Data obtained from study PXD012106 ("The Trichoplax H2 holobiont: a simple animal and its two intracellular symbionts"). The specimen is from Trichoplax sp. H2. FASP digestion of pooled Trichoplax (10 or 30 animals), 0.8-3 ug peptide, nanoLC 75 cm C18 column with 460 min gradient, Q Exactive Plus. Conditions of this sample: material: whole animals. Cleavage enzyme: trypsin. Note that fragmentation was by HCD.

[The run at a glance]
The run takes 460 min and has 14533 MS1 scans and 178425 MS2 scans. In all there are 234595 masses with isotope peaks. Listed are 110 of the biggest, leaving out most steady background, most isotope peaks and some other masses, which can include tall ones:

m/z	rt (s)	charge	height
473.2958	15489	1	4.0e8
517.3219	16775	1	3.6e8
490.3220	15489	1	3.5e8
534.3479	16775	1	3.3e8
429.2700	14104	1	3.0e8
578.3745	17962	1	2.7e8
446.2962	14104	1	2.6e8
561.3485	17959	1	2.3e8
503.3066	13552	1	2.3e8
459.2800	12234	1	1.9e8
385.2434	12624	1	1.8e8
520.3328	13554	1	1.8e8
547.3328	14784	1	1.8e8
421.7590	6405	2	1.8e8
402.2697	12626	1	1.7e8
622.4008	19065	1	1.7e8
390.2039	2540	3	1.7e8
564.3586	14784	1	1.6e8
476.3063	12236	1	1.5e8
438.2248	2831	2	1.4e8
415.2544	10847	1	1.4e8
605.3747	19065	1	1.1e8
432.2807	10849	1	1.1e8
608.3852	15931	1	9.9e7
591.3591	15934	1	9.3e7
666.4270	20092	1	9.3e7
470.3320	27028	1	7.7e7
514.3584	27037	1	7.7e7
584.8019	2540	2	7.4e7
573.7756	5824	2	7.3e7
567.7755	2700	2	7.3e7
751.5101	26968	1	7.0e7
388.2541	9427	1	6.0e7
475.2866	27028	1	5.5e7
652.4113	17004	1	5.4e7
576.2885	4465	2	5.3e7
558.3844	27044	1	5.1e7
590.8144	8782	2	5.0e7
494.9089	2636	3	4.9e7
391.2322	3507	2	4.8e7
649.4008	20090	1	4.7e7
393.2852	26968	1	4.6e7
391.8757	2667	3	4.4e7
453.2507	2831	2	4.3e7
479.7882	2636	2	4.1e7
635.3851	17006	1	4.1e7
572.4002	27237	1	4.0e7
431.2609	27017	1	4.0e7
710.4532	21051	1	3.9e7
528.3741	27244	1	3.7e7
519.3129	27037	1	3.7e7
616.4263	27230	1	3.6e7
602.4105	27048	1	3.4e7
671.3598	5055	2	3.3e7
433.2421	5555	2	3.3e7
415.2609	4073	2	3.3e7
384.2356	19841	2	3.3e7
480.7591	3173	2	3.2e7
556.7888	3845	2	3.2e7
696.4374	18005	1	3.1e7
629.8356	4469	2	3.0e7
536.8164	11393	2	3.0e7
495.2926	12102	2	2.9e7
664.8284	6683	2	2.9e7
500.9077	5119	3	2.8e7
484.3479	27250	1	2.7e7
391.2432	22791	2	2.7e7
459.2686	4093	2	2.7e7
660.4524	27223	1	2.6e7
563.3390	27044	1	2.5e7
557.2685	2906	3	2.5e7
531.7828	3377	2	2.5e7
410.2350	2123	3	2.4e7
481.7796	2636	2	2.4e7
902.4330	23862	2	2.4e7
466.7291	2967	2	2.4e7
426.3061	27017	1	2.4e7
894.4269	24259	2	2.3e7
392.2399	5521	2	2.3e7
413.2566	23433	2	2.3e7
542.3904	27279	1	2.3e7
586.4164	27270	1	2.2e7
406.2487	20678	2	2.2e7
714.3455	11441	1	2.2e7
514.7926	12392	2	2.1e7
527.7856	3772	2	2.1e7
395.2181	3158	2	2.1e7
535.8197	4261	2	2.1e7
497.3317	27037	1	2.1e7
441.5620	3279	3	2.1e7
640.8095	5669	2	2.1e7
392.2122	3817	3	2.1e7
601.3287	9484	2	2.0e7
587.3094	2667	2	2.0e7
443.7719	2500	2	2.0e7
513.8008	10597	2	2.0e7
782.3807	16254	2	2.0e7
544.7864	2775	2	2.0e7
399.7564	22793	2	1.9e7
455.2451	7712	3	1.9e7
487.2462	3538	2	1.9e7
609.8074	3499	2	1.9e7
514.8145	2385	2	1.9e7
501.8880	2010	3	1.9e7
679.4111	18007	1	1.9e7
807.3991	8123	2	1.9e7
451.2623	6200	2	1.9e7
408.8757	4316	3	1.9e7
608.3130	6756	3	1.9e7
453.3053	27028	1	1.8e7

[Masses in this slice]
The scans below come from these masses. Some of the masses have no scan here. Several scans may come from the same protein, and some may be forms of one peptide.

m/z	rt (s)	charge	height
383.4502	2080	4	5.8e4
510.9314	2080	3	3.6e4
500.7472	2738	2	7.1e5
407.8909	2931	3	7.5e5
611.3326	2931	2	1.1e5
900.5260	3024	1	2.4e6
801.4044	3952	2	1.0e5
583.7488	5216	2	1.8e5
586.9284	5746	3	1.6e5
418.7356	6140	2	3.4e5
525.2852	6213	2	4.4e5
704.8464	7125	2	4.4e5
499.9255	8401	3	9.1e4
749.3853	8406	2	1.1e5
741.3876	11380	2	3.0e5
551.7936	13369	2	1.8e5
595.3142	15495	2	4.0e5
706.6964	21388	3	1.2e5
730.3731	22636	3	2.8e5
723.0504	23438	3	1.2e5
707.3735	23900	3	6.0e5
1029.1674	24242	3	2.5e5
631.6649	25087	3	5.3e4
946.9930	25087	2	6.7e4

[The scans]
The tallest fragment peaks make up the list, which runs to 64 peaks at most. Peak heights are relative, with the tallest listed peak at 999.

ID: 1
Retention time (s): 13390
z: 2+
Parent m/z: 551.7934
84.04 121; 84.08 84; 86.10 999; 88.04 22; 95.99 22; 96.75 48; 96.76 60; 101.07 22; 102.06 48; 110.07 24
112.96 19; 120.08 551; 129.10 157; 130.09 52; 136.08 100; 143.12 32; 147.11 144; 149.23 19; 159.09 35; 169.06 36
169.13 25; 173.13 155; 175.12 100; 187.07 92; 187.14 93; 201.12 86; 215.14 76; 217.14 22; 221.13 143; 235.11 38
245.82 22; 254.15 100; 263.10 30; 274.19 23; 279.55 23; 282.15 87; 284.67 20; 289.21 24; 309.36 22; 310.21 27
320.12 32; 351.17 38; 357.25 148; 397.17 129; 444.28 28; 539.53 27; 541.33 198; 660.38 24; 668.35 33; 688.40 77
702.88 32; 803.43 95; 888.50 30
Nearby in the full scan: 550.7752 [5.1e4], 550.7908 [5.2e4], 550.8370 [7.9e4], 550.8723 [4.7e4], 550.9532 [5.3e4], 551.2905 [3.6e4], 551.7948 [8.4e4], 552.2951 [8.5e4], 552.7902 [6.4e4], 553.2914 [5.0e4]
Top candidate: EGIDFPSPLK
Match confidence: near certain
Protein: Phosphatidylinositol-3-phosphatase SAC1 (TRIADDRAFT_24656, B3RV87, Trichoplax adhaerens)
What each peak is: 84.04 immonium E-H2O; 84.08 immonium K-NH3; 86.10 immonium L/I; 88.04 immonium D; 102.06 a1; 120.08 immonium F; 129.10 y1-H2O; 130.09 y1-NH3; 147.11 y1; 169.06 b2-H2O; 187.07 b2; 235.11 internal DF-CO; 263.10 internal DF; 282.15 b3-H2O; 357.25 y3; 397.17 b4-H2O; 444.28 y4; 541.33 y5; 688.40 y6; 803.43 y7

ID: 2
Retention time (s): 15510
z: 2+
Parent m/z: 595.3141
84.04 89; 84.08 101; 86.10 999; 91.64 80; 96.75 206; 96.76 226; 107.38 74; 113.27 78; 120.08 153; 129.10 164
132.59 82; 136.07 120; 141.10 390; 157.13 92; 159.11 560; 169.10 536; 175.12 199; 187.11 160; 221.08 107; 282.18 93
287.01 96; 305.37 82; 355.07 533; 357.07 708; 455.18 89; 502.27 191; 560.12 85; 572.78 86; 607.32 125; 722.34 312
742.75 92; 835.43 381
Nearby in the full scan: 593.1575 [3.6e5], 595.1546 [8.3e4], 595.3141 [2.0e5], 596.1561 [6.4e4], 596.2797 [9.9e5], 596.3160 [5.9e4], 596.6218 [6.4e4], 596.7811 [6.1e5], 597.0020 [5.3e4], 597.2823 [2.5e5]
Top candidate: SVPALDGLFDR
Match confidence: near certain
Protein: Uncharacterized protein (TRIADDRAFT_63899, B3RW73, Trichoplax adhaerens)
What each peak is: 86.10 immonium L/I; 120.08 immonium F; 159.11 a2; 169.10 b2-H2O; 175.12 y1; 187.11 b2; 282.18 internal PAL; 502.27 y9^2+; 607.32 y5; 722.34 y6; 835.43 y7

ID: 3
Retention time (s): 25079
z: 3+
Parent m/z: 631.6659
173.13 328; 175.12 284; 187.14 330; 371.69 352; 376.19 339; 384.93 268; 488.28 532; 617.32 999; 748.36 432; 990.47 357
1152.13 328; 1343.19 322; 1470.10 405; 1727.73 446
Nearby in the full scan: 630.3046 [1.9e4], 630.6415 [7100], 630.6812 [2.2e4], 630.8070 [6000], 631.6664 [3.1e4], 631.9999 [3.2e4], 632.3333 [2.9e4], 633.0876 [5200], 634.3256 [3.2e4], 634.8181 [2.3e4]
Top candidate: VTTLFDLINQMEEIAR
Match confidence: very likely
Protein: Uncharacterized protein (TRIADDRAFT_25995, B3RY95, Trichoplax adhaerens)
What each peak is: 173.13 a2; 175.12 y1; 376.19 internal LFD; 488.28 y4; 617.32 y5; 990.47 y8

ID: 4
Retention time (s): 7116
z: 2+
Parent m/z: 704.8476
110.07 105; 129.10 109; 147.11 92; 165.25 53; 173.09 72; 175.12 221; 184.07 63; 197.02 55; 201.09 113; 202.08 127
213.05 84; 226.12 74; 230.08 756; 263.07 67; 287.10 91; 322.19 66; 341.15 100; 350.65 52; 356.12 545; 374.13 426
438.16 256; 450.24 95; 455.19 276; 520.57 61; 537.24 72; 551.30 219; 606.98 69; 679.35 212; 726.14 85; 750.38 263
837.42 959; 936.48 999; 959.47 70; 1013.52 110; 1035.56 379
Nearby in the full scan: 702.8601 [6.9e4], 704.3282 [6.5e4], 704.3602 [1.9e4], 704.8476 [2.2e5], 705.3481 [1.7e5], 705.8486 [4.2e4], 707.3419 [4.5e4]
Top candidate: NDGSVVSAQTGAFR
Match confidence: near certain
Protein: Phosphatidylinositol-3-phosphatase SAC1 (TRIADDRAFT_24656, B3RV87, Trichoplax adhaerens)
What each peak is: 175.12 y1; 202.08 a2; 213.05 b2-NH3; 230.08 b2; 287.10 b3; 322.19 y2; 356.12 b4-H2O; 374.13 b4; 450.24 y4; 455.19 b5-H2O; 551.30 y5; 679.35 y6; 750.38 y7; 837.42 y8; 936.48 y9; 1035.56 y10

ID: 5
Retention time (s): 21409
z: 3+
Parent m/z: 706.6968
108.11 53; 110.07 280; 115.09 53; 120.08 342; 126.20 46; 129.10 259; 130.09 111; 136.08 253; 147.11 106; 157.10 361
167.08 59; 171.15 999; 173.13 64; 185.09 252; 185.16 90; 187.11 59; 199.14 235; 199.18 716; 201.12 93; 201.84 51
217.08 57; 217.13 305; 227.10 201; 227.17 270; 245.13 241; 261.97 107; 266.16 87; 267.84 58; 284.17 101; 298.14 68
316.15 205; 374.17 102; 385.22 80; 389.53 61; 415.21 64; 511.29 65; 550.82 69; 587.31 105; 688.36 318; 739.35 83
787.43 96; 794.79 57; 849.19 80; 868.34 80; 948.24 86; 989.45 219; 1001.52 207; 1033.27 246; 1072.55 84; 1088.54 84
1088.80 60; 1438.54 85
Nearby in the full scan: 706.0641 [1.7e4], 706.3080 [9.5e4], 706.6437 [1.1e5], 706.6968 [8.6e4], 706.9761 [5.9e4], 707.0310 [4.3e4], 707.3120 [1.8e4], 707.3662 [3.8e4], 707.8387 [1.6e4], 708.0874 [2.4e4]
Top candidate: LIVTDVPEYVFTDDGHGLK
Match confidence: very likely
Protein: Signal peptidase complex subunit 3 (TRIADDRAFT_25476, B3RXW1, Trichoplax adhaerens)
What each peak is: 110.07 immonium H; 120.08 immonium F; 129.10 y1-H2O; 130.09 y1-NH3; 136.08 immonium Y; 147.11 y1; 199.18 a2; 227.17 b2; 298.14 internal VTD-H2O; 316.15 internal VTD; 511.29 y5; 739.35 y13^2+; 989.45 y9; 1088.54 y10

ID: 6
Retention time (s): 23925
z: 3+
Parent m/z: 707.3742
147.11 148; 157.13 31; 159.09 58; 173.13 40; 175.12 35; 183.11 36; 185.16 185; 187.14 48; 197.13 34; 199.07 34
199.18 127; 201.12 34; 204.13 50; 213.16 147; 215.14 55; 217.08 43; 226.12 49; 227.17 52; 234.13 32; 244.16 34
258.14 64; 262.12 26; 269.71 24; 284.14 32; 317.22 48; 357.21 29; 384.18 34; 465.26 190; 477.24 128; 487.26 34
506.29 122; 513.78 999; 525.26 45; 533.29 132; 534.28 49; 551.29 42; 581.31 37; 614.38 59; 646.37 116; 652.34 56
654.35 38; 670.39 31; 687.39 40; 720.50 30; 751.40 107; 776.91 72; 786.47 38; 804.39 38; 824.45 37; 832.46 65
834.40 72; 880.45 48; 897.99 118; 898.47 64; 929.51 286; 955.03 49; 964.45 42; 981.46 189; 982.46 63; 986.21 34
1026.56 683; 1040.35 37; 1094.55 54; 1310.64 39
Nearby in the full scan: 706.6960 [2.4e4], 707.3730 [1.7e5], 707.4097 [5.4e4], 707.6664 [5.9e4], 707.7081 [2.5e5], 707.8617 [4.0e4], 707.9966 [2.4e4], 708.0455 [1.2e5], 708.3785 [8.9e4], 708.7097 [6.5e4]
Top candidate: LKDFSENFLPPWLSAVEK
Match confidence: near certain
Protein: Uncharacterized protein (TRIADDRAFT_63899, B3RW73, Trichoplax adhaerens)
What each peak is: 147.11 y1; 159.09 immonium W; 173.13 internal LS-CO; 183.11 internal LS-H2O; 199.07 internal SE-H2O; 201.12 internal LS; 217.08 internal SE; 258.14 y2-H2O; 262.12 internal NF; 284.14 internal PW; 357.21 b3; 465.26 y8^2+; 513.78 y9^2+; 533.29 y5; 581.31 internal PPWLS; 646.37 y6; 652.34 internal PPWLSA; 832.46 y7; 834.40 b7; 929.51 y8; 981.46 b8; 1026.56 y9; 1094.55 b9

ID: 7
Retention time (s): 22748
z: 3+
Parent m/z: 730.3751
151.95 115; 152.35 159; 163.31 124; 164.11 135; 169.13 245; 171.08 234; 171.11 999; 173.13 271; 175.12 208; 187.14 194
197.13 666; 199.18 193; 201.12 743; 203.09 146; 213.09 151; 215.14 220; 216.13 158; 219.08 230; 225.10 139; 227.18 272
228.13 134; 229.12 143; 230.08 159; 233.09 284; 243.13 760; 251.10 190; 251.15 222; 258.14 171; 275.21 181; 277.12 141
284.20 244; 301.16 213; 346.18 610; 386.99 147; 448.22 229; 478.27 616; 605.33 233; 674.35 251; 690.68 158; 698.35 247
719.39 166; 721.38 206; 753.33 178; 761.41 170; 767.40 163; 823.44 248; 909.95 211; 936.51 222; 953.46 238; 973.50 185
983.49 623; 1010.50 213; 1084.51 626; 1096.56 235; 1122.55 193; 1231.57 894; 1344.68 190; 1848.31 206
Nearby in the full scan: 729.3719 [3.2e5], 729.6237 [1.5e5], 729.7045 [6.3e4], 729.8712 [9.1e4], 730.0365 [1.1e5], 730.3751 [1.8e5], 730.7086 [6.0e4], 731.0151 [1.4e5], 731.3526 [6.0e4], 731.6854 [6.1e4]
Top candidate: no reliable match

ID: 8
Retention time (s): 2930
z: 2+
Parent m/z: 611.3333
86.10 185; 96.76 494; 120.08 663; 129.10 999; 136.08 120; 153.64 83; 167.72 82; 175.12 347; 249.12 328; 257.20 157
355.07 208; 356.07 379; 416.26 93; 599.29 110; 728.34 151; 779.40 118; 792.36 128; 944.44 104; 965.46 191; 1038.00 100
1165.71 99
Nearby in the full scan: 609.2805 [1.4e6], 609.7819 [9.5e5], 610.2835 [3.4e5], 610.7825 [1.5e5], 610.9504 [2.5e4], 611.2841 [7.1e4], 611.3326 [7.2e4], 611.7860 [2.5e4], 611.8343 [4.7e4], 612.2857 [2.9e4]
Top candidate: KKADTFDIQR
Match confidence: very likely
Protein: Magnesium transporter protein 1 (TRIADDRAFT_33726, B3SD56, Trichoplax adhaerens)
What each peak is: 86.10 immonium L/I; 120.08 immonium F; 175.12 y1; 257.20 b2; 416.26 y3; 779.40 y6; 965.46 y8

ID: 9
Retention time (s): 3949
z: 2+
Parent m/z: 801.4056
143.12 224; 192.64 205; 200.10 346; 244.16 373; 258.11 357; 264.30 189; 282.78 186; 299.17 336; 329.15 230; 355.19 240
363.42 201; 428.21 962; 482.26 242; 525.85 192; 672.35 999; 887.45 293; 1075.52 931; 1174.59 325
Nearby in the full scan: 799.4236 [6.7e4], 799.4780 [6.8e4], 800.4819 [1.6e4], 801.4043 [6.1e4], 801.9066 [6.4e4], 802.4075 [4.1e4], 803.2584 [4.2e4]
Top candidate: VAQEVSTSQPTTEPK
Match confidence: very likely
Protein: Chloride channel protein (TRIADDRAFT_26270, B3RZR0, Trichoplax adhaerens)
What each peak is: 143.12 a2; 200.10 internal AQ; 244.16 y2; 258.11 internal QE; 299.17 b3; 329.15 internal AQE; 355.19 y3-H2O; 428.21 b4; 672.35 y6; 887.45 y8; 1075.52 y10; 1174.59 y11

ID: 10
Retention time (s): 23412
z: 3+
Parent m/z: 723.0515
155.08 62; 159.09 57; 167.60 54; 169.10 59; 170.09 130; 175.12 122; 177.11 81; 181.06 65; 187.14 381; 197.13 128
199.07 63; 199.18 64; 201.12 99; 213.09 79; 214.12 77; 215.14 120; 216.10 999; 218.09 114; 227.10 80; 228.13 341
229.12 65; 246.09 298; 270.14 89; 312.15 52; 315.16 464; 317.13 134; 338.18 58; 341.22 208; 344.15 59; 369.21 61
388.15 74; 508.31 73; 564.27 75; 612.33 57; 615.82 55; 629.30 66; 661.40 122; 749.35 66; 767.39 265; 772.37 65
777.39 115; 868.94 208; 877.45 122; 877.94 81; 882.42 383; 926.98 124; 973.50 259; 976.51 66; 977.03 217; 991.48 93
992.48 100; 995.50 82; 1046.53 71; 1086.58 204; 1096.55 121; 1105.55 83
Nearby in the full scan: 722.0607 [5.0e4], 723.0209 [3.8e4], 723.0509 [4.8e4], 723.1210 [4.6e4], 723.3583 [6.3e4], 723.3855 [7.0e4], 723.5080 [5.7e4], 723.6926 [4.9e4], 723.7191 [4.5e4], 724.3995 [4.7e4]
Top candidate: TNVVQSMLAHLSVQDQLQR
Match confidence: very likely
Protein: Phosphatidylinositol-3-phosphatase SAC1 (TRIADDRAFT_24656, B3RV87, Trichoplax adhaerens)
What each peak is: 175.12 y1; 199.07 b2-NH3; 216.10 b2; 315.16 b3; 338.18 internal HLS; 612.33 y10^2+; 868.94 y15-NH3^2+; 877.45 y15^2+; 926.98 y16^2+; 973.50 y8; 976.51 y17^2+; 1086.58 y9

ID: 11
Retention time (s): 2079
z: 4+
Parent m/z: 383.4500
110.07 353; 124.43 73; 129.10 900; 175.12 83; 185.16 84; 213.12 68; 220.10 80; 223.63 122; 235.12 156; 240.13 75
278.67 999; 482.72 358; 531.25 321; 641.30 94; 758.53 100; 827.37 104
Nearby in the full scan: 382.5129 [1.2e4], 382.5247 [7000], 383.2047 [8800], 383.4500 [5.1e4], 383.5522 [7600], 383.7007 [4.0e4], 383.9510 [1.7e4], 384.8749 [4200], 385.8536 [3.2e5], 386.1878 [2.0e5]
Top candidate: VLKEPHDATNHNR
Match confidence: very likely
Protein: Fucosyltransferase (TRIADDRAFT_26518, B3RZT2, Trichoplax adhaerens)
What each peak is: 110.07 immonium H; 175.12 y1; 185.16 a2; 482.72 y8^2+; 531.25 y9^2+; 827.37 y7

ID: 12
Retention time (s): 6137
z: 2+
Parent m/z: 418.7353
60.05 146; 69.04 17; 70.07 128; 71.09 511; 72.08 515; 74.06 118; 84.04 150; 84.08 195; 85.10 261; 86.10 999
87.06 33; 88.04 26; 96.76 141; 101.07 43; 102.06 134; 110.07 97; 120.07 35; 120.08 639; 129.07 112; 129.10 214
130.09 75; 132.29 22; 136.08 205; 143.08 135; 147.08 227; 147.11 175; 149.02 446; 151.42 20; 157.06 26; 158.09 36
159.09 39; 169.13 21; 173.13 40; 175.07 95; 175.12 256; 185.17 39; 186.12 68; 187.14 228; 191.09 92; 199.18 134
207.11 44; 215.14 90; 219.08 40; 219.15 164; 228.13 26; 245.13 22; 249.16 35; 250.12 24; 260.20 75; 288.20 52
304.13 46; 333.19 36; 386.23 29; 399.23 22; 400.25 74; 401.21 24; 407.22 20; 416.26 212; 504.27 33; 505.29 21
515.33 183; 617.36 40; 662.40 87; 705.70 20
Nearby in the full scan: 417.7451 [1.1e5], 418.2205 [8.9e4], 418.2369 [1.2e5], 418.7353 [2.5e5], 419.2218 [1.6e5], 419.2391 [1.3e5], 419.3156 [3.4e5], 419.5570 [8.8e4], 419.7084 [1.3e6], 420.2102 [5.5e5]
Top candidate: SSFVQIR
Match confidence: near certain
Protein: Phosphatidylinositol-3-phosphatase SAC1 (TRIADDRAFT_24656, B3RV87, Trichoplax adhaerens)
What each peak is: 60.05 a1; 72.08 immonium V; 84.04 immonium Q-NH3; 86.10 immonium L/I; 101.07 immonium Q; 120.08 immonium F; 147.08 a2; 157.06 b2-H2O; 158.09 y1-NH3; 175.07 b2; 175.12 y1; 228.13 internal VQ; 288.20 y2; 304.13 b3-H2O; 416.26 y3; 515.33 y4; 662.40 y5

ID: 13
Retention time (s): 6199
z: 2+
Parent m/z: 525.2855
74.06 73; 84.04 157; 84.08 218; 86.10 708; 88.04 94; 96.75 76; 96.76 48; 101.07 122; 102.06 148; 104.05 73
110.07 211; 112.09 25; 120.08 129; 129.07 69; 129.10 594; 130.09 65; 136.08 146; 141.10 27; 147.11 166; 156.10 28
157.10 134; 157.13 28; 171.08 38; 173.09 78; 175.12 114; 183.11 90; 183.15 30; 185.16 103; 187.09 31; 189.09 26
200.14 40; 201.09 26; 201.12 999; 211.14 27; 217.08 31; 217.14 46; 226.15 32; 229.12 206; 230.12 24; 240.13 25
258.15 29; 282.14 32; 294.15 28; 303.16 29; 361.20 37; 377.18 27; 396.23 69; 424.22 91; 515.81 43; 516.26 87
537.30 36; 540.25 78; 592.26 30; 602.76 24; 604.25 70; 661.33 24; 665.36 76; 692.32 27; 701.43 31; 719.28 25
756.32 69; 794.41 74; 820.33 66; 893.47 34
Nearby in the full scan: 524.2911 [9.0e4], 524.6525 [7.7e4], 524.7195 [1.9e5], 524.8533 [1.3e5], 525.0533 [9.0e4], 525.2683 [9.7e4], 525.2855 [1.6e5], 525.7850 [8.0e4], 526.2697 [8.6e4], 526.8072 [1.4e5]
Top candidate: GVVEQINYK
Match confidence: near certain
Protein: Phosphatidylinositol-3-phosphatase SAC1 (TRIADDRAFT_24656, B3RV87, Trichoplax adhaerens)
What each peak is: 84.04 immonium E-H2O; 84.08 immonium K-NH3; 86.10 immonium L/I; 101.07 immonium Q; 102.06 immonium E; 129.10 a2; 130.09 y1-NH3; 136.08 immonium Y; 147.11 y1; 157.10 b2; 424.22 y3; 537.30 y4; 665.36 y5; 794.41 y6; 893.47 y7

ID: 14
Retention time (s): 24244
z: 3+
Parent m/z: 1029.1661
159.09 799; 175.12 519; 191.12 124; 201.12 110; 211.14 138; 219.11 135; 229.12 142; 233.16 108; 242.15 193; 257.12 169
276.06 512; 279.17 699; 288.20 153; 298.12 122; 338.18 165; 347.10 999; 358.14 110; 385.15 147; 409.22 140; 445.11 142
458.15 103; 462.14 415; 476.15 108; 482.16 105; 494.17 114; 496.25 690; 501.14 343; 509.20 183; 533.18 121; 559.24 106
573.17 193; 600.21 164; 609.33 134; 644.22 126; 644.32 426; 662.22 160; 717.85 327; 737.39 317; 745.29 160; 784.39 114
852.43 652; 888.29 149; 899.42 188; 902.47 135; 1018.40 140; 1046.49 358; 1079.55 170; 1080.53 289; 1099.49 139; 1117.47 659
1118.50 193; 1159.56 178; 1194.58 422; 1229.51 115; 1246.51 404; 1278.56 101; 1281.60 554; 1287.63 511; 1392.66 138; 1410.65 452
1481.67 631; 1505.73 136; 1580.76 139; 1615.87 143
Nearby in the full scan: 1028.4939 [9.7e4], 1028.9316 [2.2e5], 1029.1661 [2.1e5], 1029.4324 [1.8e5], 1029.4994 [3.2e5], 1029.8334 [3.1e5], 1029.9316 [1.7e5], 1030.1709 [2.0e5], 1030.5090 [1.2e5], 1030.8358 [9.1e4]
Top candidate: VRNEIGDDFLQFAVAESDNIDQLSAYR
Match confidence: near certain
Protein: Thioredoxin domain-containing protein (TRIADDRAFT_22954, B3RRV0, Trichoplax adhaerens)
What each peak is: 175.12 y1; 191.12 internal FA-CO; 201.12 internal LS; 219.11 internal FA; 229.12 internal ID; 242.15 internal LQ; 338.18 y2; 409.22 y3; 496.25 y4; 609.33 y5; 644.32 b11^2+; 717.85 b12^2+; 737.39 y6; 784.39 b7; 852.43 y7; 899.42 b8; 1046.49 b9; 1079.55 y9; 1159.56 b10; 1194.58 y10; 1281.60 y11; 1287.63 b11; 1410.65 y12; 1481.67 y13; 1505.73 b13; 1580.76 y14
Another precursor seems to contribute: QGGDC[Carbamidomethyl]VQC[Carbamidomethyl]LVEWC[Carbamidomethyl]DAFL (2+), giving 279.17 y2; 358.14 b4; 745.29 b7; 1117.47 b10; 1246.51 b11

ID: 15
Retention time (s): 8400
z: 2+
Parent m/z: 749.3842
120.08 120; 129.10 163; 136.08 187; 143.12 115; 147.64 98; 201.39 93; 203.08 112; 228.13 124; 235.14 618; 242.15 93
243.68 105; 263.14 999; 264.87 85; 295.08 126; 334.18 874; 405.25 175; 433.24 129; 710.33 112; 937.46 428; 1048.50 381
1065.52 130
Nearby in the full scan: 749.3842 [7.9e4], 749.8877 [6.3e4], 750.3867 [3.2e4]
Top candidate: VYAVQGAVTDVM[Oxidation]TK
Match confidence: very likely
Protein: Uncharacterized protein (TRIADDRAFT_63899, B3RW73, Trichoplax adhaerens)
What each peak is: 129.10 y1-H2O; 136.08 immonium Y; 228.13 internal VQ; 235.14 a2; 263.14 b2; 334.18 b3; 405.25 a4; 433.24 b4; 710.33 y6; 937.46 y9; 1048.50 y10-NH3; 1065.52 y10

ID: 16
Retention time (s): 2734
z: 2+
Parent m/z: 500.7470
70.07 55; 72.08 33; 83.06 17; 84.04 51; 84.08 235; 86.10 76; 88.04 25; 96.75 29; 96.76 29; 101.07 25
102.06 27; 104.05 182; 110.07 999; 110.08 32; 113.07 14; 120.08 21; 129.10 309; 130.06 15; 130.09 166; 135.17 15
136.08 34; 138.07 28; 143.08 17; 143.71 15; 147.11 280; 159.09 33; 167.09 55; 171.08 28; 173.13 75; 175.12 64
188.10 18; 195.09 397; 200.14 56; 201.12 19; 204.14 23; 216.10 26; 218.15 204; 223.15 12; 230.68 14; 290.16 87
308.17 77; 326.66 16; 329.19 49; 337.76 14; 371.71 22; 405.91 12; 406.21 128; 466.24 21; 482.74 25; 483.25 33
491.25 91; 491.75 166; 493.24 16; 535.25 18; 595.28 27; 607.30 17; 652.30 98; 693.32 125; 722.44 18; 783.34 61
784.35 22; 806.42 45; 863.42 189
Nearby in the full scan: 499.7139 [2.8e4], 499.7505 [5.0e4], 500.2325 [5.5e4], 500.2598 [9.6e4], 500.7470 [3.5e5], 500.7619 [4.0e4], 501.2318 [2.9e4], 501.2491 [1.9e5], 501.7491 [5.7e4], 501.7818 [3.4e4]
Top candidate: HGISAEGMAK
Match confidence: near certain
Protein: Magnesium transporter protein 1 (TRIADDRAFT_33726, B3SD56, Trichoplax adhaerens)
What each peak is: 84.04 immonium E-H2O; 84.08 immonium K-NH3; 86.10 immonium L/I; 102.06 immonium E; 104.05 immonium M; 110.07 immonium H; 129.10 y1-H2O; 130.09 y1-NH3; 147.11 y1; 167.09 a2; 195.09 b2; 200.14 y2-H2O; 201.12 y2-NH3; 218.15 y2; 290.16 b3-H2O; 308.17 b3; 326.66 b7^2+; 406.21 y4; 466.24 b5; 491.75 p-H2O^2+; 535.25 y5; 595.28 b6; 652.30 b7; 693.32 y7; 783.34 b8; 806.42 y8; 863.42 y9

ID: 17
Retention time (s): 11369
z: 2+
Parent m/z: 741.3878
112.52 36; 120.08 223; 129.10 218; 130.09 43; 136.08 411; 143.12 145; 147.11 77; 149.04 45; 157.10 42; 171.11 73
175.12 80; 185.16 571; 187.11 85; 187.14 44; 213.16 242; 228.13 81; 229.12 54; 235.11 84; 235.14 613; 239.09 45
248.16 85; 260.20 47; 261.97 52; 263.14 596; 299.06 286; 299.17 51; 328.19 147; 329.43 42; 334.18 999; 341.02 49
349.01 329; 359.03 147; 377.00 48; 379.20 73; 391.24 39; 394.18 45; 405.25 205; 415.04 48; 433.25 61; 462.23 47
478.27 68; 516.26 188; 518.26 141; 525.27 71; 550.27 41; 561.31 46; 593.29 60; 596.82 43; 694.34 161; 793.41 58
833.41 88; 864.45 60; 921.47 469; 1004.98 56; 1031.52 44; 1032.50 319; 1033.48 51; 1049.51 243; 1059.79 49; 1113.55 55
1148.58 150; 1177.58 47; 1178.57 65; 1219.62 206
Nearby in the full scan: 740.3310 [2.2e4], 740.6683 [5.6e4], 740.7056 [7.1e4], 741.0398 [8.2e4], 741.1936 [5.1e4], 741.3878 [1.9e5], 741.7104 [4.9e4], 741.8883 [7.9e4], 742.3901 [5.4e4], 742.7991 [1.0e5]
Compared with scan 15, this peptide measures about 15.99 Da lighter. Shared peaks include scan 15's b2, b3 and b4. Moved by the same mass: that scan's y6 to 694.34, y9 to 921.47, y10 to 1049.51.
Top candidate: VYAVQGAVTDVMTK
Match confidence: near certain
Protein: Uncharacterized protein (TRIADDRAFT_63899, B3RW73, Trichoplax adhaerens)
What each peak is: 129.10 y1-H2O; 130.09 y1-NH3; 136.08 immonium Y; 143.12 internal AV-CO; 147.11 y1; 171.11 internal AV; 228.13 internal VQ; 235.11 internal YA; 235.14 a2; 248.16 y2; 263.14 b2; 299.17 internal AVQ; 334.18 b3; 379.20 y3; 405.25 a4; 433.25 b4; 462.23 internal YAVQ; 478.27 y4; 516.26 y10-H2O^2+; 525.27 y10^2+; 593.29 y5; 694.34 y6; 793.41 y7; 864.45 y8; 921.47 y9; 1031.52 y10-H2O; 1032.50 y10-NH3; 1049.51 y10; 1148.58 y11; 1219.62 y12

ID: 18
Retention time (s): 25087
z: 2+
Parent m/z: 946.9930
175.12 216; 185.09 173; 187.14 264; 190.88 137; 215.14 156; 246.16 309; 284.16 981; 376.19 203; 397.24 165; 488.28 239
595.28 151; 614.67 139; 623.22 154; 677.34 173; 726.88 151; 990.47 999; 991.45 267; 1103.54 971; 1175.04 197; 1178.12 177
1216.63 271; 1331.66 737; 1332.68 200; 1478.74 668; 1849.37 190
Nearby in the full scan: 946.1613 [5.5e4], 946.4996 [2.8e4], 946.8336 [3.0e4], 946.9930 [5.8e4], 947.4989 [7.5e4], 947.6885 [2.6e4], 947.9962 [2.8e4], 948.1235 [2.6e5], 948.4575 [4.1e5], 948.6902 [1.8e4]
The same neutral mass as scan 3, at another charge and at about the same time. Shared peaks include that scan's y1, y4 and y8.
Top candidate: VTTLFDLINQMEEIAR
Match confidence: near certain
Protein: Uncharacterized protein (TRIADDRAFT_25995, B3RY95, Trichoplax adhaerens)
What each peak is: 175.12 y1; 187.14 internal TL-CO; 215.14 internal TL; 246.16 y2; 284.16 b3-H2O; 376.19 internal LFD; 397.24 b4-H2O; 488.28 y4; 677.34 b6; 990.47 y8; 1103.54 y9; 1216.63 y10; 1331.66 y11; 1478.74 y12

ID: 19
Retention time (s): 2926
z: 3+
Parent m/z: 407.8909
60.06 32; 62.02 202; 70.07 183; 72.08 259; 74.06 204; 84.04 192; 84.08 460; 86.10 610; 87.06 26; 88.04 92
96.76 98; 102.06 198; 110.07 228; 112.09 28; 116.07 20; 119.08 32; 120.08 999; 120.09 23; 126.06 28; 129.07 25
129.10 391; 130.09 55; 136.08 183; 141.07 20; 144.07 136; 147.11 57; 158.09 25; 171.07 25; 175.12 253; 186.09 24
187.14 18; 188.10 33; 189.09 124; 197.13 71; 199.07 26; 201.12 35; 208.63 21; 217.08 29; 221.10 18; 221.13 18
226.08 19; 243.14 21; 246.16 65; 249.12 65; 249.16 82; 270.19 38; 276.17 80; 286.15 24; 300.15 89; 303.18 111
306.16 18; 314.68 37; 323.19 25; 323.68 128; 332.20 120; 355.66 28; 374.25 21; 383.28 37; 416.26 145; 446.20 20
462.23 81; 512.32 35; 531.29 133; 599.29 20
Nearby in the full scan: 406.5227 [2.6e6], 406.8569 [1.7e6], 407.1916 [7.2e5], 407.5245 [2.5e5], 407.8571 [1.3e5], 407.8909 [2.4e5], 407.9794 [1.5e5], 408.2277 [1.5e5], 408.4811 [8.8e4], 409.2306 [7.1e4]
Top candidate: KKADTFDIQR
Match confidence: very likely
Protein: Magnesium transporter protein 1 (TRIADDRAFT_33726, B3SD56, Trichoplax adhaerens)
What each peak is: 74.06 immonium T; 84.04 immonium Q-NH3; 84.08 immonium K-NH3; 86.10 immonium L/I; 88.04 immonium D; 112.09 immonium R-NH3; 120.08 immonium F; 129.10 b2^2+; 158.09 y1-NH3; 175.12 y1; 208.63 y3^2+; 286.15 y2-NH3; 303.18 y2; 416.26 y3; 531.29 y4

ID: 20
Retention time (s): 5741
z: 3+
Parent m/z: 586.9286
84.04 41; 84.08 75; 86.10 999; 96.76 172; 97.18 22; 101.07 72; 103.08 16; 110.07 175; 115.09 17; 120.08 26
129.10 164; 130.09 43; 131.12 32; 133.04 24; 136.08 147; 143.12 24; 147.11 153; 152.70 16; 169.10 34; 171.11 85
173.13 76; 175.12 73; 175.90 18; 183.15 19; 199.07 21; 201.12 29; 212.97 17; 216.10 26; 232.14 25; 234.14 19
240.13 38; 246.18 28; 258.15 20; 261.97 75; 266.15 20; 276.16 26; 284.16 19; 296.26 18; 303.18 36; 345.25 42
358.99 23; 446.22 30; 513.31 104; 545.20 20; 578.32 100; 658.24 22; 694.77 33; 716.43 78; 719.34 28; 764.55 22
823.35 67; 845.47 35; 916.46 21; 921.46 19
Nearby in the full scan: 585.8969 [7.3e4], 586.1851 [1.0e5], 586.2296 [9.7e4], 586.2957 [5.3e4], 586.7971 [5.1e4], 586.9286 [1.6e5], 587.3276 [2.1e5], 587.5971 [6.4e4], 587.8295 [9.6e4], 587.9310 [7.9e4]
Top candidate: IGSIC[Carbamidomethyl]C[Carbamidomethyl]HC[Carbamidomethyl]EEPIAGR
Match confidence: near certain
Protein: LIM zinc-binding domain-containing protein (TRIADDRAFT_13161, B3S4G0, Trichoplax adhaerens)
What each peak is: 84.04 immonium E-H2O; 86.10 immonium L/I; 110.07 immonium H; 133.04 immonium C(cam); 143.12 a2; 171.11 b2; 173.13 internal SI-CO; 175.12 y1; 201.12 internal SI; 232.14 y2; 240.13 b3-H2O; 258.15 b3; 303.18 y3; 513.31 y5; 694.77 y11^2+; 823.35 y14^2+

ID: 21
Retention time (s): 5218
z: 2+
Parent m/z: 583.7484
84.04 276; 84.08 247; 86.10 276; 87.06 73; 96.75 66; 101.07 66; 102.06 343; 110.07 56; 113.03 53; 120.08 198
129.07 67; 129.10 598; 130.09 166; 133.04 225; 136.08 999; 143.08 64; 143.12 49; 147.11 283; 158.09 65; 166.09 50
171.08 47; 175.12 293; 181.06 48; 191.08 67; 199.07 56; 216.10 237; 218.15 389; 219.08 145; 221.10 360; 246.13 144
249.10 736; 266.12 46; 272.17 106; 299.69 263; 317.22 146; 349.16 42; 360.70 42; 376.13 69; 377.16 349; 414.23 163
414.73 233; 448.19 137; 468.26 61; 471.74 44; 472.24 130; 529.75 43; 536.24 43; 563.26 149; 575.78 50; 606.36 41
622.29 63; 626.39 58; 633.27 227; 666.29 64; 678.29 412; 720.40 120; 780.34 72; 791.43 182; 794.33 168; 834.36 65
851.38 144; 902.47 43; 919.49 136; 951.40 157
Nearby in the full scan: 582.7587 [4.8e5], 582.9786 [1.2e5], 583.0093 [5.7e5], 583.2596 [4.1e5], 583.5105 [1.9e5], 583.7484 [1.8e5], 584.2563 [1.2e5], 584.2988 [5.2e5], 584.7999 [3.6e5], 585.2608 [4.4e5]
Top candidate: TNC[Carbamidomethyl]IDC[Carbamidomethyl]LDR
Match confidence: near certain
Protein: Phosphatidylinositol-3-phosphatase SAC1 (TRIADDRAFT_24656, B3RV87, Trichoplax adhaerens)
What each peak is: 86.10 immonium L/I; 87.06 immonium N; 133.04 immonium C(cam); 158.09 y1-NH3; 175.12 y1; 199.07 b2-NH3; 216.10 b2; 376.13 b3; 563.26 y4; 678.29 y5; 951.40 y7

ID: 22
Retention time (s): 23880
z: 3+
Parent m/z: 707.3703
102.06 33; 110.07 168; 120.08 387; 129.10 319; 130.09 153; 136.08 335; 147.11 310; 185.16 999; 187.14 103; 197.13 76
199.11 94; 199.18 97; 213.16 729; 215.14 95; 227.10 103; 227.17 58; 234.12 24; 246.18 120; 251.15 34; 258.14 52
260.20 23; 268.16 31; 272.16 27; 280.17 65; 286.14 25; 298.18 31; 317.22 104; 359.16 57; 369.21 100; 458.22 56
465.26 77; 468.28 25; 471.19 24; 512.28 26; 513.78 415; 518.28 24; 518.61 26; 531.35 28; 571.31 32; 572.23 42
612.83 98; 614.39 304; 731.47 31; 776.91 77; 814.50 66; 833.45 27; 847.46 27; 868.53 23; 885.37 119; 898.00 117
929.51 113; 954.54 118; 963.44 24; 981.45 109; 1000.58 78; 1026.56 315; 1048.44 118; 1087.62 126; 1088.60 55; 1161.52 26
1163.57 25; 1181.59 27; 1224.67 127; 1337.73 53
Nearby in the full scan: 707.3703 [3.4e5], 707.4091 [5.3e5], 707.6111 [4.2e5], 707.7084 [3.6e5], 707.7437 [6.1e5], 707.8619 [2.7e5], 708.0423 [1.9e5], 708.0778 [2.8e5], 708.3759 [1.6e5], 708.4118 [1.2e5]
The same precursor as scan 6. Shared peaks include scan 6's y1, y8, y8^2+, y9 and y9^2+.
Top candidate: LKDFSENFLPPWLSAVEK
Match confidence: toss-up
Protein: Uncharacterized protein (TRIADDRAFT_63899, B3RW73, Trichoplax adhaerens), if the peptide is right
What each peak is: 102.06 immonium E; 120.08 immonium F; 129.10 y1-H2O; 130.09 y1-NH3; 147.11 y1; 258.14 y2-H2O; 272.16 internal LSA; 465.26 y8^2+; 513.78 y9^2+; 929.51 y8; 1026.56 y9
Another precursor seems to contribute: VLITAADVLHSWTVPSLAVK (3+), giving 213.16 b2; 246.18 y2; 317.22 y3; 614.39 y6; 814.50 y8; 1000.58 y9; 1087.62 y10; 1224.67 y11

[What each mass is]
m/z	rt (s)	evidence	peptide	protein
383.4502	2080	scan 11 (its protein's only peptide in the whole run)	VLKEPHDATNHNR	Fucosyltransferase (B3RZT2) (rests on one peptide)
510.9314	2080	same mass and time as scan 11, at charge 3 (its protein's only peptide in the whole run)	VLKEPHDATNHNR	Fucosyltransferase (B3RZT2) (rests on one peptide)
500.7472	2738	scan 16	HGISAEGMAK	Magnesium transporter protein 1 (B3SD56)
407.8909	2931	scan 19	KKADTFDIQR	Magnesium transporter protein 1 (B3SD56)
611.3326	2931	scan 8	KKADTFDIQR	Magnesium transporter protein 1 (B3SD56)
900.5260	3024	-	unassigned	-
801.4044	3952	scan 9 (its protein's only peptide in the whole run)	VAQEVSTSQPTTEPK	Chloride channel protein (B3RZR0) (rests on one peptide)
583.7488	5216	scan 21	TNC[Carbamidomethyl]IDC[Carbamidomethyl]LDR	Phosphatidylinositol-3-phosphatase SAC1 (B3RV87)
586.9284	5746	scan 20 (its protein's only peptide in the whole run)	IGSIC[Carbamidomethyl]C[Carbamidomethyl]HC[Carbamidomethyl]EEPIAGR	LIM zinc-binding domain-containing protein (B3S4G0) (rests on one peptide)
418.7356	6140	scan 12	SSFVQIR	Phosphatidylinositol-3-phosphatase SAC1 (B3RV87)
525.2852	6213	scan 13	GVVEQINYK	Phosphatidylinositol-3-phosphatase SAC1 (B3RV87)
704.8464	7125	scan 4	NDGSVVSAQTGAFR	Phosphatidylinositol-3-phosphatase SAC1 (B3RV87)
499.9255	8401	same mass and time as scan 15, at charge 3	VYAVQGAVTDVM[Oxidation]TK	Uncharacterized protein (B3RW73)
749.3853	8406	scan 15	VYAVQGAVTDVM[Oxidation]TK	Uncharacterized protein (B3RW73)
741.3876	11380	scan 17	VYAVQGAVTDVMTK	Uncharacterized protein (B3RW73)
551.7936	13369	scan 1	EGIDFPSPLK	Phosphatidylinositol-3-phosphatase SAC1 (B3RV87)
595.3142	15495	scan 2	SVPALDGLFDR	Uncharacterized protein (B3RW73)
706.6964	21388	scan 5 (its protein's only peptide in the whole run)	LIVTDVPEYVFTDDGHGLK	Signal peptidase complex subunit 3 (B3RXW1) (rests on one peptide)
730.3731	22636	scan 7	unassigned	-
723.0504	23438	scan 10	TNVVQSMLAHLSVQDQLQR	Phosphatidylinositol-3-phosphatase SAC1 (B3RV87)
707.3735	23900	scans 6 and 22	LKDFSENFLPPWLSAVEK	Uncharacterized protein (B3RW73)
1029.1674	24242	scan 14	VRNEIGDDFLQFAVAESDNIDQLSAYR	Thioredoxin domain-containing protein (B3RRV0)
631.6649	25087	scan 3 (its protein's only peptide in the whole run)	VTTLFDLINQMEEIAR	Uncharacterized protein (B3RY95) (rests on one peptide)
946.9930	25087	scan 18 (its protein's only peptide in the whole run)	VTTLFDLINQMEEIAR	Uncharacterized protein (B3RY95) (rests on one peptide)

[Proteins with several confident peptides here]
- Scans 1, 4, 10, 12, 13 and 21: 6 peptides of Phosphatidylinositol-3-phosphatase SAC1 (TRIADDRAFT_24656, B3RV87, Trichoplax adhaerens). These scans cover residues 205-211, 277-285, 327-368 and 462-471 of its 538 residues.
- Scans 2, 6, 15 and 17: 3 peptides of Uncharacterized protein (TRIADDRAFT_63899, B3RW73, Trichoplax adhaerens). These scans cover residues 90-103, 120-137 and 176-186 of its 205 residues. Scan 22 may belong here too.
- Scans 8, 16 and 19: 2 peptides of Magnesium transporter protein 1 (TRIADDRAFT_33726, B3SD56, Trichoplax adhaerens). These scans cover residues 114-133 of its 328 residues.